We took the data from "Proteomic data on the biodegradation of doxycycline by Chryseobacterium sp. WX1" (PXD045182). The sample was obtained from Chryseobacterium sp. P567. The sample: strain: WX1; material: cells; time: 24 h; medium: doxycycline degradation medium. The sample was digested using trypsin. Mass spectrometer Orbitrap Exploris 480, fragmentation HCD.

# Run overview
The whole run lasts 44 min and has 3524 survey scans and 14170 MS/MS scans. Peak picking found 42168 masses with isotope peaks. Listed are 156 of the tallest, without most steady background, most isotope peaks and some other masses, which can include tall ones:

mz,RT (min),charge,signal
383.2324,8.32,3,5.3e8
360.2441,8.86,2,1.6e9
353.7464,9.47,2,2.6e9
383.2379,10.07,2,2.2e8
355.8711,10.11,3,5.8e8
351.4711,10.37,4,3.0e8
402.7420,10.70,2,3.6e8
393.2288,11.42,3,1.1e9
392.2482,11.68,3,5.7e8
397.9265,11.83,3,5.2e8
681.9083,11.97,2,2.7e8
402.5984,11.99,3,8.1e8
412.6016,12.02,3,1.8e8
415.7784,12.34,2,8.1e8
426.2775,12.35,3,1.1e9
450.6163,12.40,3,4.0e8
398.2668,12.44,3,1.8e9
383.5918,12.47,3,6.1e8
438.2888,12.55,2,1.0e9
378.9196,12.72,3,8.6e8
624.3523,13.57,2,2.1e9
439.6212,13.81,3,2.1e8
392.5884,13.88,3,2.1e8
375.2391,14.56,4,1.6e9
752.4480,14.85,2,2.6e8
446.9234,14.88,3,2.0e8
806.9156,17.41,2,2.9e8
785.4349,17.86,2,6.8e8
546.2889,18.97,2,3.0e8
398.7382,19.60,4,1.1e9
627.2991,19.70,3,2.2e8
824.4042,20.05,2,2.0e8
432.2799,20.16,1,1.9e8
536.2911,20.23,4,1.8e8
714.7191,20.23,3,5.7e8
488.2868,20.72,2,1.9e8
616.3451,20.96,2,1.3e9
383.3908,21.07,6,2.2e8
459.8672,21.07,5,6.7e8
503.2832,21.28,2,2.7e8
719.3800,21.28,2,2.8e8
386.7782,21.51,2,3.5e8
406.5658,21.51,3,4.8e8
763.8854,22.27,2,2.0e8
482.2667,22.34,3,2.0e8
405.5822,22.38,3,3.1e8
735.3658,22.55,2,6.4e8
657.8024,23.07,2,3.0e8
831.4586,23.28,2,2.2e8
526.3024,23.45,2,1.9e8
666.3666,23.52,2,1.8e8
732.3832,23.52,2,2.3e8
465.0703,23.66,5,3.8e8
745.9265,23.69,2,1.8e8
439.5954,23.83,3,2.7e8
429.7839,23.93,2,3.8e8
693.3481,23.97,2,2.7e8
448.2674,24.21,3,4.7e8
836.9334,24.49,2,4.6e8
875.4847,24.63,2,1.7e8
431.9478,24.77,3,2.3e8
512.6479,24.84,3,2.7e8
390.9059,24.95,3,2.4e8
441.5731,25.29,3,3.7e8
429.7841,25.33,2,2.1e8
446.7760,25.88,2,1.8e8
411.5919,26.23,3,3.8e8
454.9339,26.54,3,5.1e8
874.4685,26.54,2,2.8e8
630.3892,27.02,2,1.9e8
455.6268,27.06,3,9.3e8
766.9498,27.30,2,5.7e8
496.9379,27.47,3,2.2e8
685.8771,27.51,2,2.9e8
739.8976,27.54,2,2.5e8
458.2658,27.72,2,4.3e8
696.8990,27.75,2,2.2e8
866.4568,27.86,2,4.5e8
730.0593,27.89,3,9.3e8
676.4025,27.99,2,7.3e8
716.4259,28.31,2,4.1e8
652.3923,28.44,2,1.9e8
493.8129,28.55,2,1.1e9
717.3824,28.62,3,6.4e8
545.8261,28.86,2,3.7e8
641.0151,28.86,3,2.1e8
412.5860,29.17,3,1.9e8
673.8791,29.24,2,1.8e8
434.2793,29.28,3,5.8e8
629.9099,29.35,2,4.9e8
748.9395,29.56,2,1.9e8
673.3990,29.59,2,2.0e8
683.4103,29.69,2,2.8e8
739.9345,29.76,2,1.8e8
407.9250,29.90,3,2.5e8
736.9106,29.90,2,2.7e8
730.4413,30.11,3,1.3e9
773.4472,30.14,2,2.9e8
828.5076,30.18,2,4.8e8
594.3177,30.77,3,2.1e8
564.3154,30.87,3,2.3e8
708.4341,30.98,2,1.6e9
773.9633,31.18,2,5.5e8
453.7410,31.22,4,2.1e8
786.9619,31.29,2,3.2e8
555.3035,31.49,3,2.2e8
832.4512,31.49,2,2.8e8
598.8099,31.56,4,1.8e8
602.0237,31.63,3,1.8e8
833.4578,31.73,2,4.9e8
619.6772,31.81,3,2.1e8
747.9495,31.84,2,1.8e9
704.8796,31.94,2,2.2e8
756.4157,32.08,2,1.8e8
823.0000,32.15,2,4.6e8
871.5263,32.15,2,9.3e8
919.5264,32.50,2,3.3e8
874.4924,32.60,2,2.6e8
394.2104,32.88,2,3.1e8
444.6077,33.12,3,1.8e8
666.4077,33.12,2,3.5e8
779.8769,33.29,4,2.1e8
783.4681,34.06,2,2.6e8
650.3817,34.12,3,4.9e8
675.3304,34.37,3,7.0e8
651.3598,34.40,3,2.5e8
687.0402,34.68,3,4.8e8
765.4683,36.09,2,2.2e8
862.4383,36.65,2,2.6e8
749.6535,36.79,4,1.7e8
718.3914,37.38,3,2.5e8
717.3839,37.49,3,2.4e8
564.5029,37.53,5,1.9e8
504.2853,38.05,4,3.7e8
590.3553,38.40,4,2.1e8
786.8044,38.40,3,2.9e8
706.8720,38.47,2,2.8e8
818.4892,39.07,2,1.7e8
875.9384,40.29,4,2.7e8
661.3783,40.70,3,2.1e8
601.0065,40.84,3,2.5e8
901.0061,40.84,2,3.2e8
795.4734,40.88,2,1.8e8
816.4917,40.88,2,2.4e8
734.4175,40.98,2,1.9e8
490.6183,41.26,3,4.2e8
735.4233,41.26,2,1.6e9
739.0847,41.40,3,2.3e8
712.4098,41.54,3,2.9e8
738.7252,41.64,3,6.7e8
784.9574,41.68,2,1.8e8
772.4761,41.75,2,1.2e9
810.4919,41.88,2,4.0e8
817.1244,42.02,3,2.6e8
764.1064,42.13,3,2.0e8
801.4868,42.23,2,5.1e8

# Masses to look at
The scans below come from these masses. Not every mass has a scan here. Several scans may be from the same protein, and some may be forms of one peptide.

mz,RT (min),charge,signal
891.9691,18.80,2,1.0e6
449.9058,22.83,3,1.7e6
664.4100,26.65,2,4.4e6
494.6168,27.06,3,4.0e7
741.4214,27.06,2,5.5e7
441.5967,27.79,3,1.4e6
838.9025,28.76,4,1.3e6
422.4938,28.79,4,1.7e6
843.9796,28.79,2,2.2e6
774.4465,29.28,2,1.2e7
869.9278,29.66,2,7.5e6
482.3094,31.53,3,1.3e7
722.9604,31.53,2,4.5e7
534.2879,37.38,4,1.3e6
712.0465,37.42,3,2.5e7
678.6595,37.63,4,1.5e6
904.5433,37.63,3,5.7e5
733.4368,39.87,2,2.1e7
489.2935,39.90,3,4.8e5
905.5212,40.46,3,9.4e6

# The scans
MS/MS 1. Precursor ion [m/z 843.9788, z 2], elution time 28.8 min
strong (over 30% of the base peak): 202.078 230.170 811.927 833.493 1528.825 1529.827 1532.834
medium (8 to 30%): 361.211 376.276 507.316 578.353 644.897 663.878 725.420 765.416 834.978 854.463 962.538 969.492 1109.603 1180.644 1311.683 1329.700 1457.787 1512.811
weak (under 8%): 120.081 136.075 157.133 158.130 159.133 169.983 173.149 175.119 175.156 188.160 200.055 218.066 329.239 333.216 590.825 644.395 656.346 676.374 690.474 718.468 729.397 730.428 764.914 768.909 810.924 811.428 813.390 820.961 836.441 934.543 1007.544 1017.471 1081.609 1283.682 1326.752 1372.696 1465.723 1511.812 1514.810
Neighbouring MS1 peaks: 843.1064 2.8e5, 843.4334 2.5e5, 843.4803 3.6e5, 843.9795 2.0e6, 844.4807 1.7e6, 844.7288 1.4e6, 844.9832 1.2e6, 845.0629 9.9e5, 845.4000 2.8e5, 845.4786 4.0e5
Annotation: 230.17 is intact tag, 833.49 is b3, 376.28 is y1, 854.46 is y5, 1180.64 is b6, 507.32 is y2, 1311.68 is b7, 962.54 is b4, 578.35 is y3, 969.49 is y6, 1109.60 is b5, 725.42 is y4, 834.98 is parent-H2O++, 663.88 is y7++, 361.21 is b1, 718.47 is b2, 1326.75 is y7, 120.08 is imm. F, 333.22 is a1, 1081.61 is a5, 590.83 is b6++, 934.54 is a4, 656.35 is b7++, 1283.68 is a7, 690.47 is a2
Leading candidate: [+229.1629]-MK[+229.1629]DEFAMK[+229.1629]
Reliability: high
Source protein: UDP-N-acetylmuramoylalanine--D-glutamate ligase (murD, A0A411DSA5, Chryseobacterium indologenes)

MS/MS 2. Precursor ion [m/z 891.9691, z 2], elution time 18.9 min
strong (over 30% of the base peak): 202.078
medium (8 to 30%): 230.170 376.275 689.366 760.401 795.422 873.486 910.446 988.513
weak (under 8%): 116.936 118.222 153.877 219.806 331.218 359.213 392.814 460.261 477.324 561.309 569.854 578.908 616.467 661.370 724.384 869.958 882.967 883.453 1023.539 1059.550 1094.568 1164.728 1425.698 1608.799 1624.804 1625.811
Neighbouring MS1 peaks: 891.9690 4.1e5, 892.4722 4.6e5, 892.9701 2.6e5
Annotation: 795.42 is y5, 230.17 is intact tag, 910.45 is y6, 988.51 is b7, 760.40 is b5, 689.37 is b4, 873.49 is b6, 376.28 is y1, 724.38 is y4, 1023.54 is y7, 359.21 is b1, 882.97 is parent-H2O++, 477.32 is y2, 561.31 is b3, 460.26 is b2, 1094.57 is y8, 331.22 is a1, 883.45 is parent-NH3++, 661.37 is a4, 1059.55 is b8
Leading candidate: [+229.1629]-ETTQALN[+0.9840]AC[+57.0215]STK[+229.1629]
Reliability: high
Source protein: Gliding motility-associated C-terminal domain-containing protein (EU348_01685, A0A411DHS2, Chryseobacterium indologenes)

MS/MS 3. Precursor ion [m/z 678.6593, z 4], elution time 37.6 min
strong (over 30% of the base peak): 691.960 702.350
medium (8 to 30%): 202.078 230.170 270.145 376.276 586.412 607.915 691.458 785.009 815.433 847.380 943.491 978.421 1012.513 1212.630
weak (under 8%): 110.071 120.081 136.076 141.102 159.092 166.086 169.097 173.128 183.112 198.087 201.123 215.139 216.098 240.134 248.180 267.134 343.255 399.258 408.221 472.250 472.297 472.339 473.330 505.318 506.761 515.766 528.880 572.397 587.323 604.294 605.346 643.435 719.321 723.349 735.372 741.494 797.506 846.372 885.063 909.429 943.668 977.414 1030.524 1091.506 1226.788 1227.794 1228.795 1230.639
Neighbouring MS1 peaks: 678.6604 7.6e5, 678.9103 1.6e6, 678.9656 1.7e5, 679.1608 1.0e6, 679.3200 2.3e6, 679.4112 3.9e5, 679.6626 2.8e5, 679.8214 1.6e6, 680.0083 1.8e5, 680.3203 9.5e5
Annotation: 691.96 is y9++, 702.35 is b4, 815.43 is b5, 586.41 is y3, 943.49 is b6, 230.17 is intact tag, 376.28 is y1, 1012.51 is b7-H2O, 785.01 is y11++, 607.92 is y7++, 1212.63 is b9-H2O, 797.51 is internal PAASIK[+229.1629], 643.44 is y8++, 572.40 is y6++, 1030.52 is b7, 198.09 is internal QS-H2O, 741.49 is y10++, 587.32 is b3, 169.10 is internal PA, 472.34 is y4++, 173.13 is internal SI-CO, 943.67 is y4, 141.10 is internal PA-CO, 472.30 is b2, 343.26 is b1, 240.13 is internal PAA, 528.88 is y5++, 201.12 is internal SI, 1230.64 is b9, 183.11 is internal SI-H2O, 885.06 is y13++, 216.10 is internal QS
Leading candidate: [+229.1629]-IEN[+0.9840]DIQSISVPAASIK[+229.1629]PIK[+229.1629]
Reliability: high
Source protein: Uncharacterized protein (EU348_21090, A0A411DT48, Chryseobacterium indologenes)

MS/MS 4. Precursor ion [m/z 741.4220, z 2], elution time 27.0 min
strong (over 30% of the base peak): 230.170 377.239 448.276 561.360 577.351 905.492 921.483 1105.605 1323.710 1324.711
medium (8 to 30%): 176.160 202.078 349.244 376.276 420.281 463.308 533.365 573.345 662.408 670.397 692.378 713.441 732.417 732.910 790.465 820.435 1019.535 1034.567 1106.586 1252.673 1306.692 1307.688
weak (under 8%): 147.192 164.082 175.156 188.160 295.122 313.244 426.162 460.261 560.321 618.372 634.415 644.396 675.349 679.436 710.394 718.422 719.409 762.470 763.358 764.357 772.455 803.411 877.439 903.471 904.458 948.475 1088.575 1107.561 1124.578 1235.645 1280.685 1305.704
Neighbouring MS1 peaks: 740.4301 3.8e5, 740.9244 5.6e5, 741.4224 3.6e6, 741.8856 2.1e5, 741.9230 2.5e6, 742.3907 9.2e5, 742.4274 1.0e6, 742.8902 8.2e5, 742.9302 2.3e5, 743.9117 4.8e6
Annotation: 230.17 is intact tag, 448.28 is b2, 921.48 is y6, 577.35 is y3, 377.24 is b1, 561.36 is b3, 905.49 is b6, 1105.61 is y8, 1034.57 is y7, 692.38 is y4, 732.91 is parent-NH3++, 349.24 is a1, 376.28 is y1, 463.31 is y2, 820.44 is y5, 662.41 is b4, 420.28 is a2, 732.42 is parent-H2O++, 533.37 is a3, 790.47 is b5, 1019.54 is b7, 803.41 is y5-NH3, 762.47 is a5, 903.47 is y6-H2O, 644.40 is b4-H2O, 560.32 is y3-NH3, 772.46 is b5-H2O, 904.46 is y6-NH3, 675.35 is y4-NH3, 634.42 is a4
Leading candidate: [+229.1629]-FAITQDNSK[+229.1629]
Reliability: high
Source protein: a variant or close relative of SDR family NAD(P)-dependent oxidoreductase (EU348_06880, A0A411DKQ0, Chryseobacterium indologenes)

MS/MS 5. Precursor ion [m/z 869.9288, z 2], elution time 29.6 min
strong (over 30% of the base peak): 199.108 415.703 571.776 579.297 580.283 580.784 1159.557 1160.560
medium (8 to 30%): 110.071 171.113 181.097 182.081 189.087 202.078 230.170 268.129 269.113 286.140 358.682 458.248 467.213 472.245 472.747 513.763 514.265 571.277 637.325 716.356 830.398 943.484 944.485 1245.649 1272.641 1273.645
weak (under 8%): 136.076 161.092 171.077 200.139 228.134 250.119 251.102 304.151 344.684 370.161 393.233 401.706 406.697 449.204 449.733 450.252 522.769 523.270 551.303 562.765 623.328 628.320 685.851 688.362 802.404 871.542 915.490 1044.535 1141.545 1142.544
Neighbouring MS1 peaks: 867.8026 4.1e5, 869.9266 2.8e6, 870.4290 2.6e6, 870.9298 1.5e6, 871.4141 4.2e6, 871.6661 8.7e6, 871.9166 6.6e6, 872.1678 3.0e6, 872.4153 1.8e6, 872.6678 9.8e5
Annotation: 580.78 is y10++, 1160.56 is y10, 580.28 is b8++, 1159.56 is b8, 579.30 is b3, 199.11 is internal PT, 467.21 is y4, 830.40 is b5, 171.11 is internal PT-CO, 472.75 is b6++ 13C, 716.36 is b4, 472.25 is b6++, 268.13 is internal PTS-H2O, 571.28 is b8-H2O++, 269.11 is y2, 110.07 is imm. H, 230.17 is intact tag, 182.08 is y1, 513.76 is b7-H2O++, 181.10 is internal PT-H2O, 944.49 is b6 13C, 943.48 is b6, 1272.64 is b9, 286.14 is internal PTS, 189.09 is internal TS, 688.36 is a4, 370.16 is y3, 551.30 is a3, 915.49 is a6, 523.27 is b7++ 13C, 251.10 is y2-H2O, 522.77 is b7++, 449.20 is y4-H2O, 200.14 is internal NI-CO, 393.23 is b1, 450.25 is b2, 802.40 is a5, 136.08 is imm. Y, 1044.54 is b7, 171.08 is internal TS-H2O, 228.13 is internal NI, 161.09 is internal TS-CO, 1141.55 is b8-H2O
Leading candidate: [+229.1629]-YGEHNITDLPTSY
Reliability: high
Source protein: DUF6438 domain-containing protein (EU348_16910, A0A411DQY4, Chryseobacterium indologenes)

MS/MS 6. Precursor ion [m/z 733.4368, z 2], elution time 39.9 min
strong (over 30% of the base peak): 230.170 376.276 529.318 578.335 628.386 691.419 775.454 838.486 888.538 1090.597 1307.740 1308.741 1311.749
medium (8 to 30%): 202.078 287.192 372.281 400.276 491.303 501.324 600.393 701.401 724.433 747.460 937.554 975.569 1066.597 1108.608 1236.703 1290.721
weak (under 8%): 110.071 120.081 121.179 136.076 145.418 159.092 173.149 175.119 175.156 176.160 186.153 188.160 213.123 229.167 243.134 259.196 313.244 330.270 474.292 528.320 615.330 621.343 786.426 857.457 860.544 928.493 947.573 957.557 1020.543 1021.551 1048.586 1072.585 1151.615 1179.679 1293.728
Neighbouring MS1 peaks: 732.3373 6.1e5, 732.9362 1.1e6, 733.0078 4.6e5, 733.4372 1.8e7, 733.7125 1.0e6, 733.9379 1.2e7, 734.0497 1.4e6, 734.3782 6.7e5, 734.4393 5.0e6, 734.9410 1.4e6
Annotation: 376.28 is y1, 230.17 is intact tag, 529.32 is b3, 775.45 is b5, 628.39 is b4, 1090.60 is b8, 838.49 is y5, 578.34 is y3, 888.54 is b6, 691.42 is y4, 937.55 is y6, 287.19 is b1, 400.28 is b2, 1066.60 is y7, 372.28 is a2, 491.30 is y2, 501.32 is a3, 724.43 is parent-H2O++, 600.39 is a4, 975.57 is b7, 747.46 is a5, 120.08 is imm. F, 1179.68 is y8, 860.54 is a6, 259.20 is a1, 1072.59 is b8-H2O, 243.13 is internal LE, 947.57 is a7, 957.56 is b7-H2O, 1048.59 is y7-H2O
Leading candidate: [+229.1629]-GLEVFLSDK[+229.1629]
Reliability: high
Source protein: UDP-N-acetylmuramoylalanine--D-glutamate ligase (murD, A0A411DSA5, Chryseobacterium indologenes)

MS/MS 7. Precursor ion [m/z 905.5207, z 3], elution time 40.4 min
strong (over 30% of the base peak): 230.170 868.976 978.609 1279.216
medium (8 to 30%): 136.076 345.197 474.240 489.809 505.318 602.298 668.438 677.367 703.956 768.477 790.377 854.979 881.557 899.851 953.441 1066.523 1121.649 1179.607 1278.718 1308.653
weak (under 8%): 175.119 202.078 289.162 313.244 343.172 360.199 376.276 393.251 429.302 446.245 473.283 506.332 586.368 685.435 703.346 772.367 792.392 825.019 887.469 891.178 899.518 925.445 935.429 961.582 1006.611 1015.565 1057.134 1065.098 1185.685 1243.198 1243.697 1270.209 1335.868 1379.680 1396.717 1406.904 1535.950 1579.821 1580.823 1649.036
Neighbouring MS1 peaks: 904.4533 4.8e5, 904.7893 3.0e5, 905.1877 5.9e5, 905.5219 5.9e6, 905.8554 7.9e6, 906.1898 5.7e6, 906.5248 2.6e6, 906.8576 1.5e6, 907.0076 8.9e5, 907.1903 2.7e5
Annotation: 978.61 is y10, 868.98 is b11++, 230.17 is intact tag, 953.44 is b6, 703.96 is y12++, 1066.52 is b7, 881.56 is y9, 136.08 is imm. Y, 899.85 is parent-NH3+++, 345.20 is b1, 1308.65 is b9, 474.24 is b2, 790.38 is b5, 602.30 is b3, 1121.65 is b16++, 489.81 is y10++, 668.44 is y11++, 1179.61 is b8, 768.48 is y13++, 703.35 is b4, 825.02 is y14++, 175.12 is y1, 1379.68 is b10, 961.58 is y10-NH3, 1065.10 is b15++, 1406.90 is y12, 360.20 is y4, 1335.87 is y11, 685.44 is y7, 899.52 is parent-H2O+++, 772.37 is b5-H2O, 393.25 is internal PPVV, 586.37 is y6, 506.33 is internal PPVVL, 1185.69 is y20++, 935.43 is b6-H2O, 1535.95 is y13, 1015.57 is b14++, 473.28 is y5, 1006.61 is y17++, 429.30 is internal AK[+229.1629], 289.16 is y3, 343.17 is y4-NH3, 1649.04 is y14, 925.45 is a6, 446.25 is a2, 1057.13 is y18++
Leading candidate: [+229.1629]-DEQTSYILEAK[+229.1629]PPVVLIAGGR
Reliability: high
Source protein: SDR family NAD(P)-dependent oxidoreductase (EU348_06880, A0A411DKQ0, Chryseobacterium indologenes)

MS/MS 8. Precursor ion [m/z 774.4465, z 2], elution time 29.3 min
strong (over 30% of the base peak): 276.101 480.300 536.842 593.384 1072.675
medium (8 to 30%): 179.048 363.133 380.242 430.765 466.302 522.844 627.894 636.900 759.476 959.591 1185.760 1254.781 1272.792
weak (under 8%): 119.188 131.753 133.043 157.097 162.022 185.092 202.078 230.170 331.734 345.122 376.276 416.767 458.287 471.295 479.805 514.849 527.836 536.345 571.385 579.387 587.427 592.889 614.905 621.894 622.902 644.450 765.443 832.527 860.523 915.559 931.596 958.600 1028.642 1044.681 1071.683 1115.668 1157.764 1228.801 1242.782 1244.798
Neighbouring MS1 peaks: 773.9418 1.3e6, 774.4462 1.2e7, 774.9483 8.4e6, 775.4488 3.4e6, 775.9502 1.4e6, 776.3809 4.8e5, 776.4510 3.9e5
Annotation: 276.10 is y2, 536.84 is b6++, 480.30 is b5++, 593.38 is b7++, 1072.68 is b6, 179.05 is y1, 636.90 is b8++, 1185.76 is b7, 959.59 is b5, 363.13 is y3, 627.89 is b8-H2O++, 1272.79 is b8, 759.48 is b3, 1254.78 is b8-H2O, 931.60 is a5, 860.52 is b4, 185.09 is internal SP, 1044.68 is a6, 1244.80 is a8, 157.10 is internal SP-CO, 230.17 is intact tag, 1157.76 is a7, 587.43 is b1, 133.04 is imm. C(cam), 765.44 is parent-H2O++, 345.12 is y3-H2O, 832.53 is a4, 471.30 is b5-H2O++, 527.84 is b6-H2O++, 644.45 is b2
Leading candidate: [+229.1629]-K[+229.1629]GDTVLLSPC[+57.0215]
Reliability: high
Source protein: UDP-N-acetylmuramoylalanine--D-glutamate ligase (murD, A0A411DSA5, Chryseobacterium indologenes)

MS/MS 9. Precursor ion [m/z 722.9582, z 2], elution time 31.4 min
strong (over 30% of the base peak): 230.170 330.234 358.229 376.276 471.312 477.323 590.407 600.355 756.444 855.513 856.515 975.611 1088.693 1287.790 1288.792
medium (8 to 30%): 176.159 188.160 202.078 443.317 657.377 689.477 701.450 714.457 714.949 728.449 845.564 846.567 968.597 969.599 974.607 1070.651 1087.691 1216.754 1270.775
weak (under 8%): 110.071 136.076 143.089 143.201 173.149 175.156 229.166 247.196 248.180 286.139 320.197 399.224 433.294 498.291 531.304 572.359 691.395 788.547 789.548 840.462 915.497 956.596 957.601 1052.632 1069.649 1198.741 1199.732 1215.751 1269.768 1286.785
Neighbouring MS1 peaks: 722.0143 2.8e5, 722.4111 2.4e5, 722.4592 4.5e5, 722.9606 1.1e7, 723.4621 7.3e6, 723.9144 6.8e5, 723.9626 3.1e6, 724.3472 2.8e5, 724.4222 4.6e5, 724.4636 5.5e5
Annotation: 230.17 is intact tag, 358.23 is b1, 477.32 is y2, 376.28 is y1, 756.44 is b5, 590.41 is y3, 855.51 is b6, 471.31 is b2, 600.36 is b3, 330.23 is a1, 689.48 is y4, 845.56 is y6, 657.38 is b4, 974.61 is y7, 1087.69 is y8, 968.60 is b7, 728.45 is a5, 443.32 is a2, 572.36 is a3, 788.55 is y5, 1069.65 is b8, 956.60 is y7-H2O, 286.14 is internal EGV, 399.22 is internal IEGV
Leading candidate: [+229.1629]-QIEGVVITK[+229.1629]
Reliability: high
Source protein: TonB-dependent receptor (EU348_13165, A0A411DP26, Chryseobacterium indologenes)

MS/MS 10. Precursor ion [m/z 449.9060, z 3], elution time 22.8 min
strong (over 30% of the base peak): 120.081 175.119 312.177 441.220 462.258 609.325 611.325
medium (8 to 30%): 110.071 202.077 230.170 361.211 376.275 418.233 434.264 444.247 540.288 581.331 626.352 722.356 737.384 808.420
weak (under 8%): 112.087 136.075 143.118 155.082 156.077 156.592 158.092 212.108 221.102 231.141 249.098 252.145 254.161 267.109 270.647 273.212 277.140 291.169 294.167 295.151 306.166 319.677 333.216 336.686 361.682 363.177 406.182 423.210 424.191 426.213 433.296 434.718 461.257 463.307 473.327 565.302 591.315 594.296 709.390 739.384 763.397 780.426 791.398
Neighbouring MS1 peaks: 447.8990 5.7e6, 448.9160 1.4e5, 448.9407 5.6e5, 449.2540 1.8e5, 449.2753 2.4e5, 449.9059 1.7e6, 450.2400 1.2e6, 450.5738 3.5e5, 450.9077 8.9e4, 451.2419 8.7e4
Annotation: 120.08 is imm. F, 462.26 is b2, 611.33 is y5, 312.18 is y2, 609.33 is b3, 175.12 is y1, 441.22 is y3, 110.07 is imm. H, 540.29 is y4, 737.38 is b4, 361.21 is b1, 722.36 is y6-NH3, 230.17 is intact tag, 581.33 is a3, 444.25 is b2-H2O, 808.42 is b5, 434.26 is a2, 295.15 is y2-NH3, 739.38 is y6, 423.21 is y3-H2O, 333.22 is a1, 267.11 is internal EH, 709.39 is a4, 591.32 is b3-H2O, 249.10 is internal EH-H2O, 212.11 is y3-H2O++, 270.65 is y4++, 156.59 is y2++, 158.09 is y1-NH3, 424.19 is y3-NH3, 294.17 is y2-H2O, 361.68 is y6-NH3++, 791.40 is b5-NH3, 594.30 is y5-NH3, 306.17 is y5++, 780.43 is a5, 112.09 is imm. R-NH3
Leading candidate: [+229.1629]-MTFQAVEHR
Reliability: high
Source protein: UDP-N-acetylmuramoylalanine--D-glutamate ligase (murD, A0A411DSA5, Chryseobacterium indologenes)

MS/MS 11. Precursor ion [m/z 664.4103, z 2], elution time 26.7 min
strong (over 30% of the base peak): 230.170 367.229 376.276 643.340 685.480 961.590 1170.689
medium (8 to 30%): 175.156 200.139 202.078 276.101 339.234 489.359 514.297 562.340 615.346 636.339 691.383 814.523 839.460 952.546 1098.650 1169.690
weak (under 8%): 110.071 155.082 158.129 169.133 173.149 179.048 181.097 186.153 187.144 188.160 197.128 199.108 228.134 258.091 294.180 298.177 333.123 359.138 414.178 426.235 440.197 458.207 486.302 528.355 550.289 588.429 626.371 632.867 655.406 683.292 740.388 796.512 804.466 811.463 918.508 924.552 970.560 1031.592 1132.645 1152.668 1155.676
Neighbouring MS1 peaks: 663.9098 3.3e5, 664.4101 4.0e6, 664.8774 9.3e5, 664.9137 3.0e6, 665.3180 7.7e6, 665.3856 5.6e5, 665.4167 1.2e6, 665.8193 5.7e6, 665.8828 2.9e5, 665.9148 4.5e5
Annotation: 685.48 is y4, 230.17 is intact tag, 367.23 is b1, 643.34 is b3, 961.59 is y6, 376.28 is y1, 514.30 is b2, 814.52 is y5, 489.36 is y2, 339.23 is a1, 615.35 is a3, 839.46 is b5, 952.55 is b6, 796.51 is y5-H2O, 486.30 is a2, 110.07 is imm. H, 811.46 is a5, 655.41 is parent-H2O++, 169.13 is internal PV-CO, 197.13 is internal PV, 588.43 is y3, 740.39 is b4, 924.55 is a6
Leading candidate: [+229.1629]-HFEPVLK[+229.1629]
Reliability: fairly high
Source protein: Beta-lactamase (EG352_15840, A0AAD0YYF0, Chryseobacterium indologenes)

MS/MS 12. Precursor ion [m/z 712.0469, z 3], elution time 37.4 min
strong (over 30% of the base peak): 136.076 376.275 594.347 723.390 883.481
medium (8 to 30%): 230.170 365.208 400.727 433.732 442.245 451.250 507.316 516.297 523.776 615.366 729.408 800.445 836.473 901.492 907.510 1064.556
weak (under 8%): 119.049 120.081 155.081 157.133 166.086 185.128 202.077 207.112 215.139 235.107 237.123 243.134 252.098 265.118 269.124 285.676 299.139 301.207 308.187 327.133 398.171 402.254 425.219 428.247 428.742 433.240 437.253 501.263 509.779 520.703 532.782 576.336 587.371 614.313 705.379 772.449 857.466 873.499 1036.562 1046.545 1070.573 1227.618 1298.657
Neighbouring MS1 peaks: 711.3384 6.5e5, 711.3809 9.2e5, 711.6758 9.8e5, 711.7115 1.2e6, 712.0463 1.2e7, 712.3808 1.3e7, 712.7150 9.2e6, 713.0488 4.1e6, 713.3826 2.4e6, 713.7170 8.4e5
Annotation: 136.08 is imm. Y, 594.35 is y3, 883.48 is b7-H2O, 376.28 is y1, 723.39 is y4, 901.49 is b7, 615.37 is b4, 507.32 is y2, 836.47 is y5, 1064.56 is b8, 516.30 is b3, 800.45 is b6, 729.41 is b5, 230.17 is intact tag, 907.51 is y6, 705.38 is y4-H2O, 1070.57 is y7, 1046.55 is b8-H2O, 299.14 is internal YY-CO, 235.11 is internal YA, 157.13 is internal AL-CO, 327.13 is internal YY, 1298.66 is b10, 587.37 is a4, 1227.62 is b9, 185.13 is internal AL, 243.13 is internal LE, 207.11 is internal YA-CO, 1036.56 is a8, 398.17 is internal YYA, 237.12 is internal TY-CO, 772.45 is a6, 215.14 is internal LE-CO, 265.12 is internal TY, 873.50 is a7, 301.21 is b1, 402.25 is b2, 576.34 is y3-H2O
Leading candidate: [+229.1629]-ATNVNATYYALESMK[+229.1629]
Reliability: high
Source protein: UDP-N-acetylmuramoylalanine--D-glutamate ligase (murD, A0A411DSA5, Chryseobacterium indologenes)

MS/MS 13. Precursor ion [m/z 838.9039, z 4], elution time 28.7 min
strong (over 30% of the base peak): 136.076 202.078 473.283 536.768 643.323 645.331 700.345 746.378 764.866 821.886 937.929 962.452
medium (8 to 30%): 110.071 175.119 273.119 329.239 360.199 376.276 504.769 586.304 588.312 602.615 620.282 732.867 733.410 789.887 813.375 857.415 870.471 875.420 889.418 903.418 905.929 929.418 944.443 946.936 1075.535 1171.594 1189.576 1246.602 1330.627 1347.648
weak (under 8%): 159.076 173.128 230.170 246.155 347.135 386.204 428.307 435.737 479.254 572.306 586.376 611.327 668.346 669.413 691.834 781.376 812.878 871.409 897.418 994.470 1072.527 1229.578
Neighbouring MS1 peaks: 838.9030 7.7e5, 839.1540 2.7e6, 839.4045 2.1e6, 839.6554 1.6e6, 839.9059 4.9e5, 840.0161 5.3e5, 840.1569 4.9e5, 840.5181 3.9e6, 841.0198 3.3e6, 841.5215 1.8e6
Annotation: nothing assigned
Leading candidate: no reliable match

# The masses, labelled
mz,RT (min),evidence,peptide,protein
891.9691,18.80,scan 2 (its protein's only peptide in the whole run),[+229.1629]-ETTQALN[+0.9840]AC[+57.0215]STK[+229.1629],Gliding motility-associated C-terminal domain-containing protein (A0A411DHS2) (rests on one peptide)
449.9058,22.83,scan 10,[+229.1629]-MTFQAVEHR,murD
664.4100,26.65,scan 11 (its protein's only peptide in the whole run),[+229.1629]-HFEPVLK[+229.1629],Beta-lactamase (A0AAD0YYF0) (rests on one peptide)
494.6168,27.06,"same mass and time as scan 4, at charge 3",[+229.1629]-FAITQDNSK[+229.1629],a variant or close relative of SDR family NAD(P)-dependent oxidoreductase (A0A411DKQ0)
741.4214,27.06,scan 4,[+229.1629]-FAITQDNSK[+229.1629],a variant or close relative of SDR family NAD(P)-dependent oxidoreductase (A0A411DKQ0)
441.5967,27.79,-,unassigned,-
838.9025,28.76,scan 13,unassigned,-
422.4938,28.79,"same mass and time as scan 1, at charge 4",[+229.1629]-MK[+229.1629]DEFAMK[+229.1629],murD
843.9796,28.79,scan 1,[+229.1629]-MK[+229.1629]DEFAMK[+229.1629],murD
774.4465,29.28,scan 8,[+229.1629]-K[+229.1629]GDTVLLSPC[+57.0215],murD
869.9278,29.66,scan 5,[+229.1629]-YGEHNITDLPTSY,DUF6438 domain-containing protein (A0A411DQY4)
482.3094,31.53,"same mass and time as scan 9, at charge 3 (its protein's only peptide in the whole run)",[+229.1629]-QIEGVVITK[+229.1629],TonB-dependent receptor (A0A411DP26) (rests on one peptide)
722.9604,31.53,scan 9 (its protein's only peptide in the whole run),[+229.1629]-QIEGVVITK[+229.1629],TonB-dependent receptor (A0A411DP26) (rests on one peptide)
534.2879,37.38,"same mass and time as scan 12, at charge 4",[+229.1629]-ATNVNATYYALESMK[+229.1629],murD
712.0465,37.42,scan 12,[+229.1629]-ATNVNATYYALESMK[+229.1629],murD
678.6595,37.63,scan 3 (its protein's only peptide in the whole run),[+229.1629]-IEN[+0.9840]DIQSISVPAASIK[+229.1629]PIK[+229.1629],Uncharacterized protein (A0A411DT48) (rests on one peptide)
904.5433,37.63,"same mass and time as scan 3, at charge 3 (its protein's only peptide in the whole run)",[+229.1629]-IEN[+0.9840]DIQSISVPAASIK[+229.1629]PIK[+229.1629],Uncharacterized protein (A0A411DT48) (rests on one peptide)
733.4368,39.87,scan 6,[+229.1629]-GLEVFLSDK[+229.1629],murD
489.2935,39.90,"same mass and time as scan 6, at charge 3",[+229.1629]-GLEVFLSDK[+229.1629],murD
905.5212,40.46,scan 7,[+229.1629]-DEQTSYILEAK[+229.1629]PPVVLIAGGR,SDR family NAD(P)-dependent oxidoreductase (A0A411DKQ0)

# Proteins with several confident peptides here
- Scans 1, 6, 8, 10 and 12: 5 peptides of UDP-N-acetylmuramoylalanine--D-glutamate ligase (murD, A0A411DSA5, Chryseobacterium indologenes). These scans cover residues 23-31, 255-262, 299-307, 325-339 and 409-418 of its 445 residues.
- Scans 4 and 7: 2 peptides of SDR family NAD(P)-dependent oxidoreductase (EU348_06880, A0A411DKQ0, Chryseobacterium indologenes) or of its close relatives.